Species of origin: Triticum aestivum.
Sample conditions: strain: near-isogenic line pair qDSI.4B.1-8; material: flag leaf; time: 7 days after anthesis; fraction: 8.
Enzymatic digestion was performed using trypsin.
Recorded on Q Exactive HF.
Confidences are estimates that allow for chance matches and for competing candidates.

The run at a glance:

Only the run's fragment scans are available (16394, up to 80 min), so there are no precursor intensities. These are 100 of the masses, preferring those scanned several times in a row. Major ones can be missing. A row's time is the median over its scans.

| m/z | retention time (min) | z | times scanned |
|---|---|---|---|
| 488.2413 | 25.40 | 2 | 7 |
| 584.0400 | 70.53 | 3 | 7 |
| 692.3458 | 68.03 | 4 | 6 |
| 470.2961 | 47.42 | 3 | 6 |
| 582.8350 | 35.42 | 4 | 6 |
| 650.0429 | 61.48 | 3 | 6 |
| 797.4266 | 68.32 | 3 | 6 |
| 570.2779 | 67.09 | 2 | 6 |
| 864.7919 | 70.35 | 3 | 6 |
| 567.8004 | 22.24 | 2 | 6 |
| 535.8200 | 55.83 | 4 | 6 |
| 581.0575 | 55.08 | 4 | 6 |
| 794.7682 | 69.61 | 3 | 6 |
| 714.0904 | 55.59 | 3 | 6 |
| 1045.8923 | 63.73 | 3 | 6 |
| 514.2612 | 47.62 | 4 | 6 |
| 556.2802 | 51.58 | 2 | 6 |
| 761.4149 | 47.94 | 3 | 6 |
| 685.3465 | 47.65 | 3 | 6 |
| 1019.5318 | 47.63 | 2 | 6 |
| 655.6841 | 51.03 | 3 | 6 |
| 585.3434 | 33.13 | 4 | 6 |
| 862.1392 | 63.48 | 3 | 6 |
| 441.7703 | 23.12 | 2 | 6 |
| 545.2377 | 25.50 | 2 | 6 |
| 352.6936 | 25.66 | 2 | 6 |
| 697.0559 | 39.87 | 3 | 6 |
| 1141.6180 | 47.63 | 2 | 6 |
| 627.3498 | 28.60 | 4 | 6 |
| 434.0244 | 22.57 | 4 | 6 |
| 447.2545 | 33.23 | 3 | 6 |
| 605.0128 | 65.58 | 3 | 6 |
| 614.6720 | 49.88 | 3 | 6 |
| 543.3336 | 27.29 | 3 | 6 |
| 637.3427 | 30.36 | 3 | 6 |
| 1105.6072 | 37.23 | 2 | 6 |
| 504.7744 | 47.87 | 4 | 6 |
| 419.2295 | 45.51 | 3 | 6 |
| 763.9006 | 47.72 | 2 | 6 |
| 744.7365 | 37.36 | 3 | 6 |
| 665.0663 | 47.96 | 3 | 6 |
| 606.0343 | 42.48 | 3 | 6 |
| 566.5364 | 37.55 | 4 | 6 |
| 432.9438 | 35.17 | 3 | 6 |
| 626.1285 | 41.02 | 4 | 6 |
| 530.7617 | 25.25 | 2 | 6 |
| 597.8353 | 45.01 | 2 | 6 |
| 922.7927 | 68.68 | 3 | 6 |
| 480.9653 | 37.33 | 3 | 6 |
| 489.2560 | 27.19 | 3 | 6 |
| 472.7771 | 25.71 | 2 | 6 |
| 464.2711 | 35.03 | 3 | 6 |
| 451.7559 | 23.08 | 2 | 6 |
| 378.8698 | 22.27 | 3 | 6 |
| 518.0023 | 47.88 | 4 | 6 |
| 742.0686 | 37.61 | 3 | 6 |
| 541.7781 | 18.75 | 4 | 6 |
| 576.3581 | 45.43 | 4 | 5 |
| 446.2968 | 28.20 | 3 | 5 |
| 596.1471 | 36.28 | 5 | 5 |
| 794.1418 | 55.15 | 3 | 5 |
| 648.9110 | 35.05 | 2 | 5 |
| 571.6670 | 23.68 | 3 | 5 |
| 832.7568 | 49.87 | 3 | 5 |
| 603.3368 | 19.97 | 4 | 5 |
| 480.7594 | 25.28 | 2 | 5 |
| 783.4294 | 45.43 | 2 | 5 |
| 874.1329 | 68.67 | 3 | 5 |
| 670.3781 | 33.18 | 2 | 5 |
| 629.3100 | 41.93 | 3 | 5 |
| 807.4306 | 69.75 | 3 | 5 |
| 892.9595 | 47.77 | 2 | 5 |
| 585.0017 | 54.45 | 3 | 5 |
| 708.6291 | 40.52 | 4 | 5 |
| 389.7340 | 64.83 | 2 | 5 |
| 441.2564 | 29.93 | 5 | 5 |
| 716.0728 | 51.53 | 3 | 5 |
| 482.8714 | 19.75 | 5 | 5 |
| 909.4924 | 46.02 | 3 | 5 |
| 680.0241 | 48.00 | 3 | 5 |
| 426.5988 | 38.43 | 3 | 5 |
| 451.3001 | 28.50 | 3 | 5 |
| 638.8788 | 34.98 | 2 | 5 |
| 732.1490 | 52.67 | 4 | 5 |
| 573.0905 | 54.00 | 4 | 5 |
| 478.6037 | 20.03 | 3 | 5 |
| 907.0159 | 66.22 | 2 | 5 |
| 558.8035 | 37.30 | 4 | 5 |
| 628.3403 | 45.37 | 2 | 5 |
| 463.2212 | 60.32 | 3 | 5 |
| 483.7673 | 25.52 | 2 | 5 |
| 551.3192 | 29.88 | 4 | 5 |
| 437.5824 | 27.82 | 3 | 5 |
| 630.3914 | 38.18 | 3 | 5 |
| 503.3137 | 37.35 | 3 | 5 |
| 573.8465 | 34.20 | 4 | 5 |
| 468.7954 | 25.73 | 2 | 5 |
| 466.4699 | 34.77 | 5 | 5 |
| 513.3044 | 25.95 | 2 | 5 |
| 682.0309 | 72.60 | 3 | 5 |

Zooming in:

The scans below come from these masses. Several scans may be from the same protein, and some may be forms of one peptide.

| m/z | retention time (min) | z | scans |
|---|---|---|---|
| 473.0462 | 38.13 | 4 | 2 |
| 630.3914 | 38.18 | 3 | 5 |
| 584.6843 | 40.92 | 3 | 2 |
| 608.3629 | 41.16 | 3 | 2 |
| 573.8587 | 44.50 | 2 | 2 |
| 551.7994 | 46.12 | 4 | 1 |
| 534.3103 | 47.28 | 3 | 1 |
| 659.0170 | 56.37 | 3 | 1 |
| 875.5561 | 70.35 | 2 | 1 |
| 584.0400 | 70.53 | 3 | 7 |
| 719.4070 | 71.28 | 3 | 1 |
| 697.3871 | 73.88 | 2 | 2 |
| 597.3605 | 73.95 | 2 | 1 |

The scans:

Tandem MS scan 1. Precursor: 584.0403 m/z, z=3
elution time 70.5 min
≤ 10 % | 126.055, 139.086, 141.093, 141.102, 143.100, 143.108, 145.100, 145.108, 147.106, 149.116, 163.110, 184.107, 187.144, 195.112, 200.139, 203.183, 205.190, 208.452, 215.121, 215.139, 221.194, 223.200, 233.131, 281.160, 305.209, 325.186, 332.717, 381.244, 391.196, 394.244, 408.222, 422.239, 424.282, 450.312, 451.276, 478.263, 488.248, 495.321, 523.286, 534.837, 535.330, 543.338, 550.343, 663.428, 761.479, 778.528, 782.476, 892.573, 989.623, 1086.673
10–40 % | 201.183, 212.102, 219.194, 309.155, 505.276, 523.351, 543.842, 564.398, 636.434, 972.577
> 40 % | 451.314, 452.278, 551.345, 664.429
Putative peptide: (+304.21)-FVLPPNLTLK(+304.21) [confident]
Source protein: (S)-2-hydroxy-acid oxidase (LOC123044949, A0A3B6C505)
Matched peaks: b3 at 664.429, b2 at 551.345, b1 at 452.278, y1 at 451.314, y2 at 564.398, y7++ at 543.842, PPN internal at 309.155, b6 at 972.577, a2 at 523.351, PN internal at 212.102, a3 at 636.434, LPPN internal at 422.239, a1 at 424.282, LT-CO internal at 187.144, y6 at 989.623, whole tag at 305.209, y4 at 778.528, y7-NH3++ at 535.330, PNL internal at 325.186, y5 at 892.573, y7-H2O++ at 534.837, PPNLT internal at 523.286, y6++ at 495.321, LT internal at 215.139, y7 at 1086.673, b4 at 761.479, PP internal at 195.112, PN-CO internal at 184.107

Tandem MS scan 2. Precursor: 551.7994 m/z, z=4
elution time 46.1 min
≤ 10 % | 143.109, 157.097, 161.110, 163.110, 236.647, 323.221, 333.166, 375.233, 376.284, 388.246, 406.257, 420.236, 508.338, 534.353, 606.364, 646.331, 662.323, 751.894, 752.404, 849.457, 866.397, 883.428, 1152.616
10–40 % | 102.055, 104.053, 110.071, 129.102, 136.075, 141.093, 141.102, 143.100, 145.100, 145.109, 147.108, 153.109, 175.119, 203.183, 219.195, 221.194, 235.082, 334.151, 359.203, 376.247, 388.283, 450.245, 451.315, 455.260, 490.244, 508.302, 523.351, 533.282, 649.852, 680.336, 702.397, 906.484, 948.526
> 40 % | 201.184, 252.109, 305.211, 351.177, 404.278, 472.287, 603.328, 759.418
Putative peptide: NHVVTEADK(+304.21)FGVMPSRL [confident]
Source protein: (S)-2-hydroxy-acid oxidase (LOC123044949, A0A3B6C505)
Matched peaks: y4 at 472.287, b2 at 252.109, b3 at 351.177, y5 at 603.328, y7 at 759.418, whole tag at 305.211, imm H at 110.071, b2-NH3 at 235.082, imm M at 104.053, b4 at 450.245, b9++ at 649.852, y6 at 702.397, y4-NH3 at 455.260, b6 at 680.336, y8 at 906.484, b3-NH3 at 334.151, GV-CO internal at 129.102, imm E at 102.055, b5-H2O at 533.282, y4++ at 236.647, GV internal at 157.097, b3-H2O at 333.166, b8 at 866.397, b6-H2O at 662.323, y3 at 375.233, b11++ at 751.894

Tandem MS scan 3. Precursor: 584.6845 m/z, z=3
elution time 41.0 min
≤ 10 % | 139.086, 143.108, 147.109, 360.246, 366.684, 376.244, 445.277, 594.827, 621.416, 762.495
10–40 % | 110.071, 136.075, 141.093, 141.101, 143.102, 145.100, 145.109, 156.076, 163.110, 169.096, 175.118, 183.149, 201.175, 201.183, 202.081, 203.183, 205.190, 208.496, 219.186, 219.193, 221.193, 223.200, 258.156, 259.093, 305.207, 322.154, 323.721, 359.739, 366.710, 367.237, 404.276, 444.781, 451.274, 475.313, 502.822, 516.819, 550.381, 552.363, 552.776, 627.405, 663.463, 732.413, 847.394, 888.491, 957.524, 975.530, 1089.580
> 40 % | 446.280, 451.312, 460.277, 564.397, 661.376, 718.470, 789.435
Putative peptide: (+304.21)-VAGEAGVSNVLK(+304.21) [confident]
Source protein: (S)-2-hydroxy-acid oxidase (LOC123044949, A0A3B6C505)
Matched peaks: y1 at 451.312, b6 at 789.435, y2 at 564.397, b4 at 661.376, b1 at 404.276, b5 at 732.413, b9 at 1089.580, b7 at 888.491, y3-NH3++ at 323.721, b2 at 475.313, b8-H2O at 957.524, b8 at 975.530, y3 at 663.463

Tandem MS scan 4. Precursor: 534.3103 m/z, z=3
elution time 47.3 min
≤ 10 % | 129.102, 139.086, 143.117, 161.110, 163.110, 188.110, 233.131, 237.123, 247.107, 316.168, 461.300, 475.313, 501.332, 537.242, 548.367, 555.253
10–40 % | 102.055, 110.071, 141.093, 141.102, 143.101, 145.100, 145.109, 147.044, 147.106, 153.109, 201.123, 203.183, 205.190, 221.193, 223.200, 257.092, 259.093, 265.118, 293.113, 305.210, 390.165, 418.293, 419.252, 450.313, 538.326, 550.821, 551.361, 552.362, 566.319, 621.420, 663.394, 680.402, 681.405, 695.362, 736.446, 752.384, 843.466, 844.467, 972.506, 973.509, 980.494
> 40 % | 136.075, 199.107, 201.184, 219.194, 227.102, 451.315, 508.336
Putative peptide: (+304.21)-NFEGLDLGK(+304.21) [confident]
Source protein: (S)-2-hydroxy-acid oxidase (LOC123044949, A0A3B6C505)
Matched peaks: y1 at 451.315, y2 at 508.336, b4 at 752.384, b1 at 419.252, b6 at 980.494, whole tag at 305.210, imm E at 102.055, b2 at 566.319, b3 at 695.362, y4 at 736.446, a2 at 538.326, y3 at 621.420

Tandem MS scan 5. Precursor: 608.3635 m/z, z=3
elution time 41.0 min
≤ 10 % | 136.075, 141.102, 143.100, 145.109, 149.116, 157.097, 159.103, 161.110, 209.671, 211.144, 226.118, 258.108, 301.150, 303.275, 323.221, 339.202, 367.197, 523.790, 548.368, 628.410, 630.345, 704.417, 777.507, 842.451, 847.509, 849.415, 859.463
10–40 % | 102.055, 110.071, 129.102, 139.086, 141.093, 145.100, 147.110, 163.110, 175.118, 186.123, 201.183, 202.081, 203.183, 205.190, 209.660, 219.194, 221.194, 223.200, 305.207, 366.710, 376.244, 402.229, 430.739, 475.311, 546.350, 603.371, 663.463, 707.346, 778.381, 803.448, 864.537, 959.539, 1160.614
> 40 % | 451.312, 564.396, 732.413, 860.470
Relative to scan 3, this peptide measures about 71.04 Da heavier. Shared peaks include that scan's y1, y2 and y3. Moved by the same mass: that scan's b1 to 475.311 (b2 here), b2 to 546.350 (b3 here), b4 to 732.413 (b5 here), b5 to 803.448 (b6 here), b6 to 860.470 (b7 here).
Putative peptide: (+304.21)-AVAGEAGVSNVLK(+304.21) [confident]
Source protein: (S)-2-hydroxy-acid oxidase (LOC123044949, A0A3B6C505)
Matched peaks: b7 at 860.470, y2 at 564.396, y1 at 451.312, b5 at 732.413, b2 at 475.311, b1 at 376.244, b6 at 803.448, b3 at 546.350, b4 at 603.371, y5 at 864.537, SN internal at 202.081, whole tag at 305.207, y3 at 663.463, b8 at 959.539, GV-CO internal at 129.102, b10 at 1160.614, imm E at 102.055, a5 at 704.417, y4 at 777.507, VSN internal at 301.150, GV internal at 157.097, AGE internal at 258.108, b7-H2O at 842.451, y5-NH3 at 847.509

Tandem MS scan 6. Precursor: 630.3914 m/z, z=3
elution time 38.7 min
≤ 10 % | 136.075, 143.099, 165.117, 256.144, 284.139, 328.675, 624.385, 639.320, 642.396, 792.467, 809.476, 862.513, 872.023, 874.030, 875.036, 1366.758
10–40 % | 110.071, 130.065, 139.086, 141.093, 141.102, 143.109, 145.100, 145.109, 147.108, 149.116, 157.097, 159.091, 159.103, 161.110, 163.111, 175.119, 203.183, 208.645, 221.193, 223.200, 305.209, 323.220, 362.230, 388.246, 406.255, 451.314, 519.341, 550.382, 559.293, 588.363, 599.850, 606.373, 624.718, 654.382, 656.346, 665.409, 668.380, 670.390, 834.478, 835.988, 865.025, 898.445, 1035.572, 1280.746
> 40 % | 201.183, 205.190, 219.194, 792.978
Putative peptide: (+304.21)-TLSWK(+304.21)DVK(+304.21) [confident]
Source protein: (S)-2-hydroxy-acid oxidase (LOC123044949, A0A3B6C505)
Matched peaks: y1 at 451.314, y2 at 550.382, y3 at 665.409, imm W at 159.091, whole tag at 305.209, b6++ at 670.390, b1 at 406.255, b3-H2O at 588.363, b2 at 519.341, b3 at 606.373, precursor-NH3+++ at 624.718, precursor-H2O+++ at 624.385, y5++ at 642.396

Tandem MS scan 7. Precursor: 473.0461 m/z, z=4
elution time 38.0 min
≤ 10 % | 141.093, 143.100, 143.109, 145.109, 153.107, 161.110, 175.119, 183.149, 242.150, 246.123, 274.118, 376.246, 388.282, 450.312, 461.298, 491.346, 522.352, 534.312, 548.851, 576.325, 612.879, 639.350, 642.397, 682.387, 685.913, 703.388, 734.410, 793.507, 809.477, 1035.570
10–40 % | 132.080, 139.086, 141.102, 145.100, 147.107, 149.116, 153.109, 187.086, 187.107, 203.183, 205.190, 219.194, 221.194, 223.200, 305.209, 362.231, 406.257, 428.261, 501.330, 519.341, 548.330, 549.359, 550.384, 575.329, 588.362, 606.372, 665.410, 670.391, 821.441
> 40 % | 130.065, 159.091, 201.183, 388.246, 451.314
Same neutral mass as scan 6, in a different charge state. The peaks in common include that scan's b1, b2, b3, b6++, y1, y2, y3 and y5++.
Putative peptide: (+304.21)-TLSWK(+304.21)DVK(+304.21) [confident]
Source protein: (S)-2-hydroxy-acid oxidase (LOC123044949, A0A3B6C505)
Matched peaks: y1 at 451.314, imm W at 159.091, b1 at 406.257, b3 at 606.372, b3-H2O at 588.362, b2 at 519.341, y3 at 665.410, y2 at 550.384, b6++ at 670.391, whole tag at 305.209, y4++ at 549.359, b2-H2O at 501.330, SWK(+304.21)D internal at 821.441, WK(+304.21)D internal at 734.410, b5++ at 612.879, a2 at 491.346, y5++ at 642.397, y6++ at 685.913

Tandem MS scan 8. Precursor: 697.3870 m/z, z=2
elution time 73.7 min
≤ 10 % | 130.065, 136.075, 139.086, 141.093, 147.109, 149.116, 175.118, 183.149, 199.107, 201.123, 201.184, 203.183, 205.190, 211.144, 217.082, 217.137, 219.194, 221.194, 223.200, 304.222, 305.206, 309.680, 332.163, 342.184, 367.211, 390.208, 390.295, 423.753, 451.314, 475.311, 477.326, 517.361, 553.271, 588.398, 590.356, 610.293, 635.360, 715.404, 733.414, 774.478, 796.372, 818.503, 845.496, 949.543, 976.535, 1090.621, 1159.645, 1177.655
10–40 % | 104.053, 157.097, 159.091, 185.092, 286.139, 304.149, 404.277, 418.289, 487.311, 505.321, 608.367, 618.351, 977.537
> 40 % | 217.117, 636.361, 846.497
Putative peptide: (+304.21)-LSMPIMISPT [likely]; else (+304.21)-ISMPIMISPT [unlikely]
The sequence fits with Ile and with Leu.
Source protein: (S)-2-hydroxy-acid oxidase (LOC123044949, A0A3B6C505)
Matched peaks (best match): y2 at 217.117, b3 at 636.361, b5 at 846.497, b1 at 418.289, b6 at 977.537, b2 at 505.321, b3-H2O at 618.351, y3 at 304.149, imm M at 104.053, b2-H2O at 487.311, SP-CO internal at 157.097, SP internal at 185.092, a3 at 608.367, y3-H2O at 286.139, a5 at 818.503, b7 at 1090.621, y2-H2O at 199.107, b4 at 733.414, a6 at 949.543, b8 at 1177.655, a1 at 390.295, PI internal at 211.144, PI-CO internal at 183.149, b8-H2O at 1159.645, MPI internal at 342.184, IS internal at 201.123, MIS internal at 332.163, b4-H2O at 715.404, a2 at 477.326

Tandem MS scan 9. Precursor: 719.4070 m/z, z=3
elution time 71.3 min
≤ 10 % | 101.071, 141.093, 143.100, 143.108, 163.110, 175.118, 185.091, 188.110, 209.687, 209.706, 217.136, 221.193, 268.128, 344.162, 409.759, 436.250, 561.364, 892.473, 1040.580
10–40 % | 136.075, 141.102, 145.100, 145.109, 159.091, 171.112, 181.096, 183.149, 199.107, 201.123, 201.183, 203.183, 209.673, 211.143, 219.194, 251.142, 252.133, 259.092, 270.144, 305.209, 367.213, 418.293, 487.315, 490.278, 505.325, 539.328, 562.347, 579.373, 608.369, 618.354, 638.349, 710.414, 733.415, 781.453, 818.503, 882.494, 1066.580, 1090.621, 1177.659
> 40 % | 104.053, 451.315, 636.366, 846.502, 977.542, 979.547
Putative peptide: (+304.21)-LSMPIMISPTAMQK(+304.21) [confident]
Source protein: (S)-2-hydroxy-acid oxidase (LOC123044949, A0A3B6C505)
Matched peaks: b5 at 846.502, b3 at 636.366, b6 at 977.542, y6 at 979.547, y1 at 451.315, imm M at 104.053, b1 at 418.293, y3 at 710.414, y2 at 579.373, y2-NH3 at 562.347, y6++ at 490.278, b2 at 505.325, b3-H2O at 618.354, y4 at 781.453, PT-H2O internal at 181.096, b8 at 1177.659, b7 at 1090.621, b2-H2O at 487.315, PI-CO internal at 183.149, y7 at 1066.580, PTA internal at 270.144, PT internal at 199.107, whole tag at 305.209, IS internal at 201.123, PTA-H2O internal at 252.133, PI internal at 211.143, y5 at 882.494, a5 at 818.503, b4 at 733.415, PT-CO internal at 171.112, a3 at 608.369, imm Q at 101.071, SP internal at 185.091, y2-H2O at 561.364

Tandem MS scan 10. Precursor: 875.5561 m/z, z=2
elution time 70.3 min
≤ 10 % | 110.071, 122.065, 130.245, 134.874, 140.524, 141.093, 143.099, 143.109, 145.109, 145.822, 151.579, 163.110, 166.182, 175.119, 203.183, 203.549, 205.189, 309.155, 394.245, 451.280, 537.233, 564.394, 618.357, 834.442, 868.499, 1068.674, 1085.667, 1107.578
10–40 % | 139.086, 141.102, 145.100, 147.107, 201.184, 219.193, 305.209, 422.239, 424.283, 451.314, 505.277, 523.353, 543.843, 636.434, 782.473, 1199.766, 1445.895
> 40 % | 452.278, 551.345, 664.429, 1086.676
Same neutral mass as scan 1, in a different charge state and at about the same time. Shared peaks include that scan's b1, b2, b3, y1, y2, y7 and y7++.
Putative peptide: (+304.21)-FVLPPNLTLK(+304.21) [confident]
Source protein: (S)-2-hydroxy-acid oxidase (LOC123044949, A0A3B6C505)
Matched peaks: b1 at 452.278, y7 at 1086.676, b2 at 551.345, b3 at 664.429, y1 at 451.314, a1 at 424.283, y7++ at 543.843, a3 at 636.434, a2 at 523.353, y8 at 1199.766, whole tag at 305.209, LPPN internal at 422.239, y7-H2O at 1068.674, y2 at 564.394, PPN internal at 309.155, b7 at 1085.667

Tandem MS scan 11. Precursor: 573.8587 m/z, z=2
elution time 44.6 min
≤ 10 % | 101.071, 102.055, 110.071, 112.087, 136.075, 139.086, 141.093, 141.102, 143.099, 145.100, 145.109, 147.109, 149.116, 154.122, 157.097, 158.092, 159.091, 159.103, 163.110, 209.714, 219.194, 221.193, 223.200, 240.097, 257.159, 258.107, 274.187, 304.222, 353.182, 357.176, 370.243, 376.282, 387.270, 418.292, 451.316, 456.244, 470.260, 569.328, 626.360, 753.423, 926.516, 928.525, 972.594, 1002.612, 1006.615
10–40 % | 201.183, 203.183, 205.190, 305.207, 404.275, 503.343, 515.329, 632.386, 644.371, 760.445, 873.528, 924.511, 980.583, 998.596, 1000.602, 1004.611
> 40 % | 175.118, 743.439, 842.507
Putative peptide: (+304.21)-VVEQLVR [confident]
Source protein: (S)-2-hydroxy-acid oxidase (LOC123044949, A0A3B6C505)
Matched peaks: y6 at 743.439, y1 at 175.118, b1 at 404.275, y4 at 515.329, y5 at 644.371, b4 at 760.445, b3 at 632.386, b2 at 503.343, b5 at 873.528, imm Q at 101.071, y1-NH3 at 158.092, a1 at 376.282, VEQ internal at 357.176, y2-NH3 at 257.159, y2 at 274.187, y3 at 387.270, y3-NH3 at 370.243, VEQL internal at 470.260, y5-H2O at 626.360, b6 at 972.594, imm E at 102.055, imm R-NH3 at 112.087

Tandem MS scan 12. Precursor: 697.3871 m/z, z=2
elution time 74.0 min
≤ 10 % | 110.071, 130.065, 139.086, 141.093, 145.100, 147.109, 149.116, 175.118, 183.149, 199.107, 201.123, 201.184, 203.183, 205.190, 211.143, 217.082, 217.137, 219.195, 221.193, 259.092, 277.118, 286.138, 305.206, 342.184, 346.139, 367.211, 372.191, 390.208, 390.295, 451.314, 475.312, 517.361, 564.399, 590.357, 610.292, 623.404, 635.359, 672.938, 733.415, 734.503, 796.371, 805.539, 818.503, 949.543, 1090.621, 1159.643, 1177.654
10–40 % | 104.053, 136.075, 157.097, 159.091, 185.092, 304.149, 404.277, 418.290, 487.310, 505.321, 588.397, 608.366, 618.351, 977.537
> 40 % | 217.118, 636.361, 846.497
Compared with scan 9, this peptide measures about 762.44 Da lighter. Shared peaks include scan 9's b1, b2, b3, b4, b5, b6, b7 and b8.
Putative peptide: (+304.21)-LSMPIMISPT [likely]; else (+304.21)-ISMPIMISPT [unlikely]
The sequence fits with Ile and with Leu.
Source protein: (S)-2-hydroxy-acid oxidase (LOC123044949, A0A3B6C505)
Matched peaks (best match): y2 at 217.118, b3 at 636.361, b5 at 846.497, b6 at 977.537, b1 at 418.290, b2 at 505.321, b3-H2O at 618.351, y3 at 304.149, imm M at 104.053, b2-H2O at 487.310, SP internal at 185.092, SP-CO internal at 157.097, a3 at 608.366, y3-H2O at 286.138, a5 at 818.503, b7 at 1090.621, a6 at 949.543, y2-H2O at 199.107, b8 at 1177.654, b4 at 733.415, PI-CO internal at 183.149, PI internal at 211.143, a1 at 390.295, b8-H2O at 1159.643, IS internal at 201.123, MPI internal at 342.184

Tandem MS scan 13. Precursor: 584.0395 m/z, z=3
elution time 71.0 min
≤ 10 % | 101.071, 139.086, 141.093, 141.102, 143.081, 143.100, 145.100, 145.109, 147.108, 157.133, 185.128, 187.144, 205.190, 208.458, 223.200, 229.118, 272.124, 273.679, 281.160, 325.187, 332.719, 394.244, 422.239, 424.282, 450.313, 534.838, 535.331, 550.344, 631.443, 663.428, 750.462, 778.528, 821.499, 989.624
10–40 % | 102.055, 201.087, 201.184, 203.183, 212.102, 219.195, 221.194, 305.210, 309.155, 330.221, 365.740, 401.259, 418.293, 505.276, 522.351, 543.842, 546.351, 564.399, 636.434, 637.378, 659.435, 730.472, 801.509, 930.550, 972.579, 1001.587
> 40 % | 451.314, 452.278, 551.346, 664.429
Same neutral mass as scan 10, in a different charge state. The peaks in common include that scan's b1, b2, b3, y1, y2 and y7++.
Putative peptide: (+304.21)-FVLPPNLTLK(+304.21) [confident]
Source protein: (S)-2-hydroxy-acid oxidase (LOC123044949, A0A3B6C505)
Matched peaks: b3 at 664.429, b2 at 551.346, y1 at 451.314, b1 at 452.278, y7++ at 543.842, y2 at 564.399, PPN internal at 309.155, b6 at 972.579, whole tag at 305.210, a3 at 636.434, PN internal at 212.102, LPPN internal at 422.239, y6 at 989.624, a1 at 424.282, y4 at 778.528, PNL internal at 325.187, y7-NH3++ at 535.331, y7-H2O++ at 534.838
Further peaks fit a co-eluting peptide: (+304.21)-LQLAAEALDAK(+304.21)/3 at m/z 584.35, with y2 at 522.351, b2 at 546.351, y3 at 637.378, b3 at 659.435, b4 at 730.472, y4 at 750.462, b5 at 801.509, y5 at 821.499, b6 at 930.550, b7 at 1001.587

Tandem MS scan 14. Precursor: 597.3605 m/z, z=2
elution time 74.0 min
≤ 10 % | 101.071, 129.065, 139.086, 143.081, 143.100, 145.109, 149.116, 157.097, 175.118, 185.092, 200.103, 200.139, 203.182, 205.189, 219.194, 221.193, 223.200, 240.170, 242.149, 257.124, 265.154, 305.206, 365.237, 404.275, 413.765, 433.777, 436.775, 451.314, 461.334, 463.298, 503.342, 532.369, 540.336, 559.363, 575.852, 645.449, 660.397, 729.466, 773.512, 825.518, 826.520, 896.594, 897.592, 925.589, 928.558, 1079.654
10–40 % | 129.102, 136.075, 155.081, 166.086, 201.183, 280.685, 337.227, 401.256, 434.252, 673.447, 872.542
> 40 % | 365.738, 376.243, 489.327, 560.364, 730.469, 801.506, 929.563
Putative peptide: (+304.21)-ALALGAAGVF [confident]
Source protein: (S)-2-hydroxy-acid oxidase (LOC123044949, A0A3B6C505)
Matched peaks: b3 at 560.364, b5 at 730.469, b8 at 929.563, b6 at 801.506, b1 at 376.243, b2 at 489.327, b4 at 673.447, y1 at 166.086, b7 at 872.542, GV-CO internal at 129.102, GV internal at 157.097, y2 at 265.154, a6 at 773.512, a3 at 532.369, a2 at 461.334, GAA internal at 200.103, GA internal at 129.065, ALG internal at 242.149, GA-CO internal at 101.071, GAAG internal at 257.124, AA internal at 143.081, a4 at 645.449

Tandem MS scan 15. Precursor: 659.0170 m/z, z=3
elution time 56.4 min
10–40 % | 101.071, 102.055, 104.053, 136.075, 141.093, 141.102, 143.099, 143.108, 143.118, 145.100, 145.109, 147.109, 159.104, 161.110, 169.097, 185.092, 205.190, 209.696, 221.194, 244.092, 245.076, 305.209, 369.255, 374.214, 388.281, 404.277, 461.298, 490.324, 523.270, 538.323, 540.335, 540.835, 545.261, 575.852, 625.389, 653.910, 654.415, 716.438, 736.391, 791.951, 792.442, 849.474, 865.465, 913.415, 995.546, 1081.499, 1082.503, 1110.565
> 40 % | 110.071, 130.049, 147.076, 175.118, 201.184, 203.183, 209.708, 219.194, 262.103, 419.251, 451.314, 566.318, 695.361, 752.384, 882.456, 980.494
Compared with scan 4, this peptide measures about 374.12 Da heavier. The peaks in common include that scan's b1, b2, b3, b4 and b6. Moved by the same mass: that scan's y2 to 882.456 (y5 here), y3 to 995.546 (y6 here), y4 to 1110.565 (y7 here).
Putative peptide: (+304.21)-NFEGLDLGK(+304.21)MDQ [confident]
Source protein: (S)-2-hydroxy-acid oxidase (LOC123044949, A0A3B6C505)
Matched peaks: b6 at 980.494, b1 at 419.251, b4 at 752.384, y1 at 147.076, y2 at 262.103, b2 at 566.318, b3 at 695.361, y5 at 882.456, y1-NH3 at 130.049, whole tag at 305.209, GK(+304.21)MD internal at 736.391, b5 at 865.465, imm E at 102.055, imm M at 104.053, imm Q at 101.071, y2-NH3 at 245.076, a2 at 538.323, y6 at 995.546, b9++ at 791.951, y2-H2O at 244.092, y7 at 1110.565

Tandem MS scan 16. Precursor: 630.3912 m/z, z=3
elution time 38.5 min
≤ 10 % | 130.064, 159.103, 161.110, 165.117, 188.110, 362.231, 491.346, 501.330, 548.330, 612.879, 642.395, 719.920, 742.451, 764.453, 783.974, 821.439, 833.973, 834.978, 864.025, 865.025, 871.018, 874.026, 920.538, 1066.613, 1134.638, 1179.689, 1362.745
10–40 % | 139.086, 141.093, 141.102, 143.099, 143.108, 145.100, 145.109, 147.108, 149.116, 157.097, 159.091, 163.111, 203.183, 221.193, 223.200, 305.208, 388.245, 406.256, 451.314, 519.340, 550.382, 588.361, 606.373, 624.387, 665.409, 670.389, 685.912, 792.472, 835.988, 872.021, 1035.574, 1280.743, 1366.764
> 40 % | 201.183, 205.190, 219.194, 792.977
The same precursor as scan 6 and at about the same time. Shared peaks include that scan's b1, b2, b3, b6++, y1, y2, y3 and y5++.
Putative peptide: (+304.21)-TLSWK(+304.21)DVK(+304.21) [confident]
Source protein: (S)-2-hydroxy-acid oxidase (LOC123044949, A0A3B6C505)
Matched peaks: y1 at 451.314, y2 at 550.382, b6++ at 670.389, y3 at 665.409, b1 at 406.256, b2 at 519.340, b3 at 606.373, imm W at 159.091, b3-H2O at 588.361, whole tag at 305.208, precursor-H2O+++ at 624.387, y6++ at 685.912, b2-H2O at 501.330, y5++ at 642.395, y7++ at 742.451, a2 at 491.346, b5++ at 612.879, SWK(+304.21)D internal at 821.439, b7++ at 719.920

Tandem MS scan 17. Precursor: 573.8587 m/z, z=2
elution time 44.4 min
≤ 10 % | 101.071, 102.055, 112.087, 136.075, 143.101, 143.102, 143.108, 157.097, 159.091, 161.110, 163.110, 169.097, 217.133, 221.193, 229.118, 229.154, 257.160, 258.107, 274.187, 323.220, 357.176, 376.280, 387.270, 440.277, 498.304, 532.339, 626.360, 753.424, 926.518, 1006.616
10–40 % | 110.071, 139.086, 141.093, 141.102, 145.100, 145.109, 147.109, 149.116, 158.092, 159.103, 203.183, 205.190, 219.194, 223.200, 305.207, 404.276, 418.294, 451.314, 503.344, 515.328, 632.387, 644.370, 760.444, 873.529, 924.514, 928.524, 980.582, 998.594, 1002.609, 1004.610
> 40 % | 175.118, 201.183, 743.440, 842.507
The same precursor as scan 11 and at about the same time. The peaks in common include that scan's b4, b5, y1, y2, y3, y4, y5 and y6.
Putative peptide: (+304.21)-VVEQLVR [confident]
Source protein: (S)-2-hydroxy-acid oxidase (LOC123044949, A0A3B6C505)
Matched peaks: y1 at 175.118, y6 at 743.440, b1 at 404.276, y4 at 515.328, b4 at 760.444, y5 at 644.370, b3 at 632.387, y1-NH3 at 158.092, b5 at 873.529, b2 at 503.344, imm Q at 101.071, a1 at 376.280, VEQ internal at 357.176, y2-NH3 at 257.160, imm R-NH3 at 112.087, y3 at 387.270, y2 at 274.187, y4-NH3 at 498.304, imm E at 102.055, y5-H2O at 626.360

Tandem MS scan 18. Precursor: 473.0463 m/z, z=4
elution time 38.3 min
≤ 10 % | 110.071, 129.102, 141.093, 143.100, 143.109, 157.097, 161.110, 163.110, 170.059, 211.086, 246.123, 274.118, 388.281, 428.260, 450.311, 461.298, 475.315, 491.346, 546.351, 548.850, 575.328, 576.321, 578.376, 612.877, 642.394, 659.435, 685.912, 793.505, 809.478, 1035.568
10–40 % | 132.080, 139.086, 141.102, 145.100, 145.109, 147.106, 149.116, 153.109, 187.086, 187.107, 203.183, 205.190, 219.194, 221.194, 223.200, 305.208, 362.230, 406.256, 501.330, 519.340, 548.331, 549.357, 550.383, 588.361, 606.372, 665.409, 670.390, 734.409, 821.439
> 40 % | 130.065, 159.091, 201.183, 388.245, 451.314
Same precursor as scan 7 and at about the same time. The peaks in common include scan 7's b5++, b6++, y1, y2, y3, y4++, y5++ and y6++.
Putative peptide: (+304.21)-TLSWK(+304.21)DVK(+304.21) [confident]
Source protein: (S)-2-hydroxy-acid oxidase (LOC123044949, A0A3B6C505)
Matched peaks: y1 at 451.314, imm W at 159.091, b1 at 406.256, b3-H2O at 588.361, b2 at 519.340, b3 at 606.372, y3 at 665.409, b6++ at 670.390, K(+304.21)D internal at 548.331, whole tag at 305.208, y2 at 550.383, y4++ at 549.357, b2-H2O at 501.330, SWK(+304.21)D internal at 821.439, WK(+304.21)D internal at 734.409, SW-CO internal at 246.123, b5++ at 612.877, a2 at 491.346, SW internal at 274.118, y6++ at 685.912, a3 at 578.376, y5++ at 642.394

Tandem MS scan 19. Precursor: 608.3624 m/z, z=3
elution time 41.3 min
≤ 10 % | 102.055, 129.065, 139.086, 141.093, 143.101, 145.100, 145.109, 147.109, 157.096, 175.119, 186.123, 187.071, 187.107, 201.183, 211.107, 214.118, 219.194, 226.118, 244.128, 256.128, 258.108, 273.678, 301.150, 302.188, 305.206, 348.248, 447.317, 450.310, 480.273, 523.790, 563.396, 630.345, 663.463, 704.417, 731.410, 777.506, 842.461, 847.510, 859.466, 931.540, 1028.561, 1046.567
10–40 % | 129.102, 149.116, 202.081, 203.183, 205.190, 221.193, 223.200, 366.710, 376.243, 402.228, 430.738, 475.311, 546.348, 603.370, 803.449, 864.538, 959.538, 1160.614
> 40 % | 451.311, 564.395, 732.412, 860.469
Same precursor as scan 5 and at about the same time. Shared peaks include scan 5's b7, b8, b10, y1, y2, y3, y4 and y5.
Putative peptide: (+304.21)-AVAGEAGVSNVLK(+304.21) [confident]
Source protein: (S)-2-hydroxy-acid oxidase (LOC123044949, A0A3B6C505)
Matched peaks: b7 at 860.469, y2 at 564.395, y1 at 451.311, b5 at 732.412, b2 at 475.311, b1 at 376.243, b3 at 546.348, b6 at 803.449, b4 at 603.370, SN internal at 202.081, y5 at 864.538, b8 at 959.538, b10 at 1160.614, GV-CO internal at 129.102, y3 at 663.463, VSN internal at 301.150, y4 at 777.506, b9-H2O at 1028.561, imm E at 102.055, a5 at 704.417, NV-CO internal at 186.123, GE internal at 187.071, AGE internal at 258.108, y5-NH3 at 847.510, a8 at 931.540, GV internal at 157.096, a2 at 447.317, b7-H2O at 842.461, b9 at 1046.567, GVS-H2O internal at 226.118, GVS internal at 244.128, VS internal at 187.107, a1 at 348.248, NV internal at 214.118, AG internal at 129.065

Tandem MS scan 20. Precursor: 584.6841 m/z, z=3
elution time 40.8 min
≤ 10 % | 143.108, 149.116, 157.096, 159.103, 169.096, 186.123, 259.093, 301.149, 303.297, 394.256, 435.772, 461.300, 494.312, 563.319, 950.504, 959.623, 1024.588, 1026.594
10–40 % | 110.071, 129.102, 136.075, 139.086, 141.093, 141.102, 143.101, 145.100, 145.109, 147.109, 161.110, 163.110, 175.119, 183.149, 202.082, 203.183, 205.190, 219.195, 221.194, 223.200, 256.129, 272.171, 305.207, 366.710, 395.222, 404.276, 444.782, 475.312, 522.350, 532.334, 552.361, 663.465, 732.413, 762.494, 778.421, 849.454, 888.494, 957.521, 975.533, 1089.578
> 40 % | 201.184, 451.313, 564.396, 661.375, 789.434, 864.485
Same precursor as scan 3 and at about the same time. The peaks in common include scan 3's b5, b6, b7, b8, b9, y1, y2 and y3.
Putative peptide: (+304.21)-VAGEAGVSNVLK(+304.21) [confident]
Source protein: (S)-2-hydroxy-acid oxidase (LOC123044949, A0A3B6C505)
Matched peaks: y2 at 564.396, y1 at 451.313, b6 at 789.434, b4 at 661.375, b1 at 404.276, b5 at 732.413, whole tag at 305.207, b7 at 888.494, b9 at 1089.578, b2 at 475.312, SN internal at 202.082, GV-CO internal at 129.102, b8-H2O at 957.521, y3 at 663.465, b3 at 532.334, b8 at 975.533, VSN internal at 301.149, GV internal at 157.096

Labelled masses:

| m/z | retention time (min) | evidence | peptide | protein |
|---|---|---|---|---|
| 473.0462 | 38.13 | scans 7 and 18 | (+304.21)-TLSWK(+304.21)DVK(+304.21) | (S)-2-hydroxy-acid oxidase (A0A3B6C505) |
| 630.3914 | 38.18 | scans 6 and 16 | (+304.21)-TLSWK(+304.21)DVK(+304.21) | (S)-2-hydroxy-acid oxidase (A0A3B6C505) |
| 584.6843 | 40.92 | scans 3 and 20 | (+304.21)-VAGEAGVSNVLK(+304.21) | (S)-2-hydroxy-acid oxidase (A0A3B6C505) |
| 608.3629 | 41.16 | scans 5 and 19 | (+304.21)-AVAGEAGVSNVLK(+304.21) | (S)-2-hydroxy-acid oxidase (A0A3B6C505) |
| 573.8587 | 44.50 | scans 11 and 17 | (+304.21)-VVEQLVR | (S)-2-hydroxy-acid oxidase (A0A3B6C505) |
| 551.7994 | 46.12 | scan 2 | NHVVTEADK(+304.21)FGVMPSRL | (S)-2-hydroxy-acid oxidase (A0A3B6C505) |
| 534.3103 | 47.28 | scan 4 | (+304.21)-NFEGLDLGK(+304.21) | (S)-2-hydroxy-acid oxidase (A0A3B6C505) |
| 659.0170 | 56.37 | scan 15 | (+304.21)-NFEGLDLGK(+304.21)MDQ | (S)-2-hydroxy-acid oxidase (A0A3B6C505) |
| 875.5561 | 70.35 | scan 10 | (+304.21)-FVLPPNLTLK(+304.21) | (S)-2-hydroxy-acid oxidase (A0A3B6C505) |
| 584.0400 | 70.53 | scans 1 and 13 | (+304.21)-FVLPPNLTLK(+304.21) | (S)-2-hydroxy-acid oxidase (A0A3B6C505) |
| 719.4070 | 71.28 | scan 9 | (+304.21)-LSMPIMISPTAMQK(+304.21) | (S)-2-hydroxy-acid oxidase (A0A3B6C505) |
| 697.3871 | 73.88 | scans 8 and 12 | (+304.21)-LSMPIMISPT (I or L uncertain) | (S)-2-hydroxy-acid oxidase (A0A3B6C505) |
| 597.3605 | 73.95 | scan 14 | (+304.21)-ALALGAAGVF | (S)-2-hydroxy-acid oxidase (A0A3B6C505) |

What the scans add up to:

- Scans 1, 2, 3, 4, 5, 6, 7, 8, 9, 10, 11, 12, 13, 14, 15, 16, 17, 18, 19 and 20: 11 peptides of (S)-2-hydroxy-acid oxidase (LOC123044949, A0A3B6C505). These scans cover residues 77-90, 144-150, 180-201, 218-225, 305-314, 324-336 and 360-376 of its 376 residues.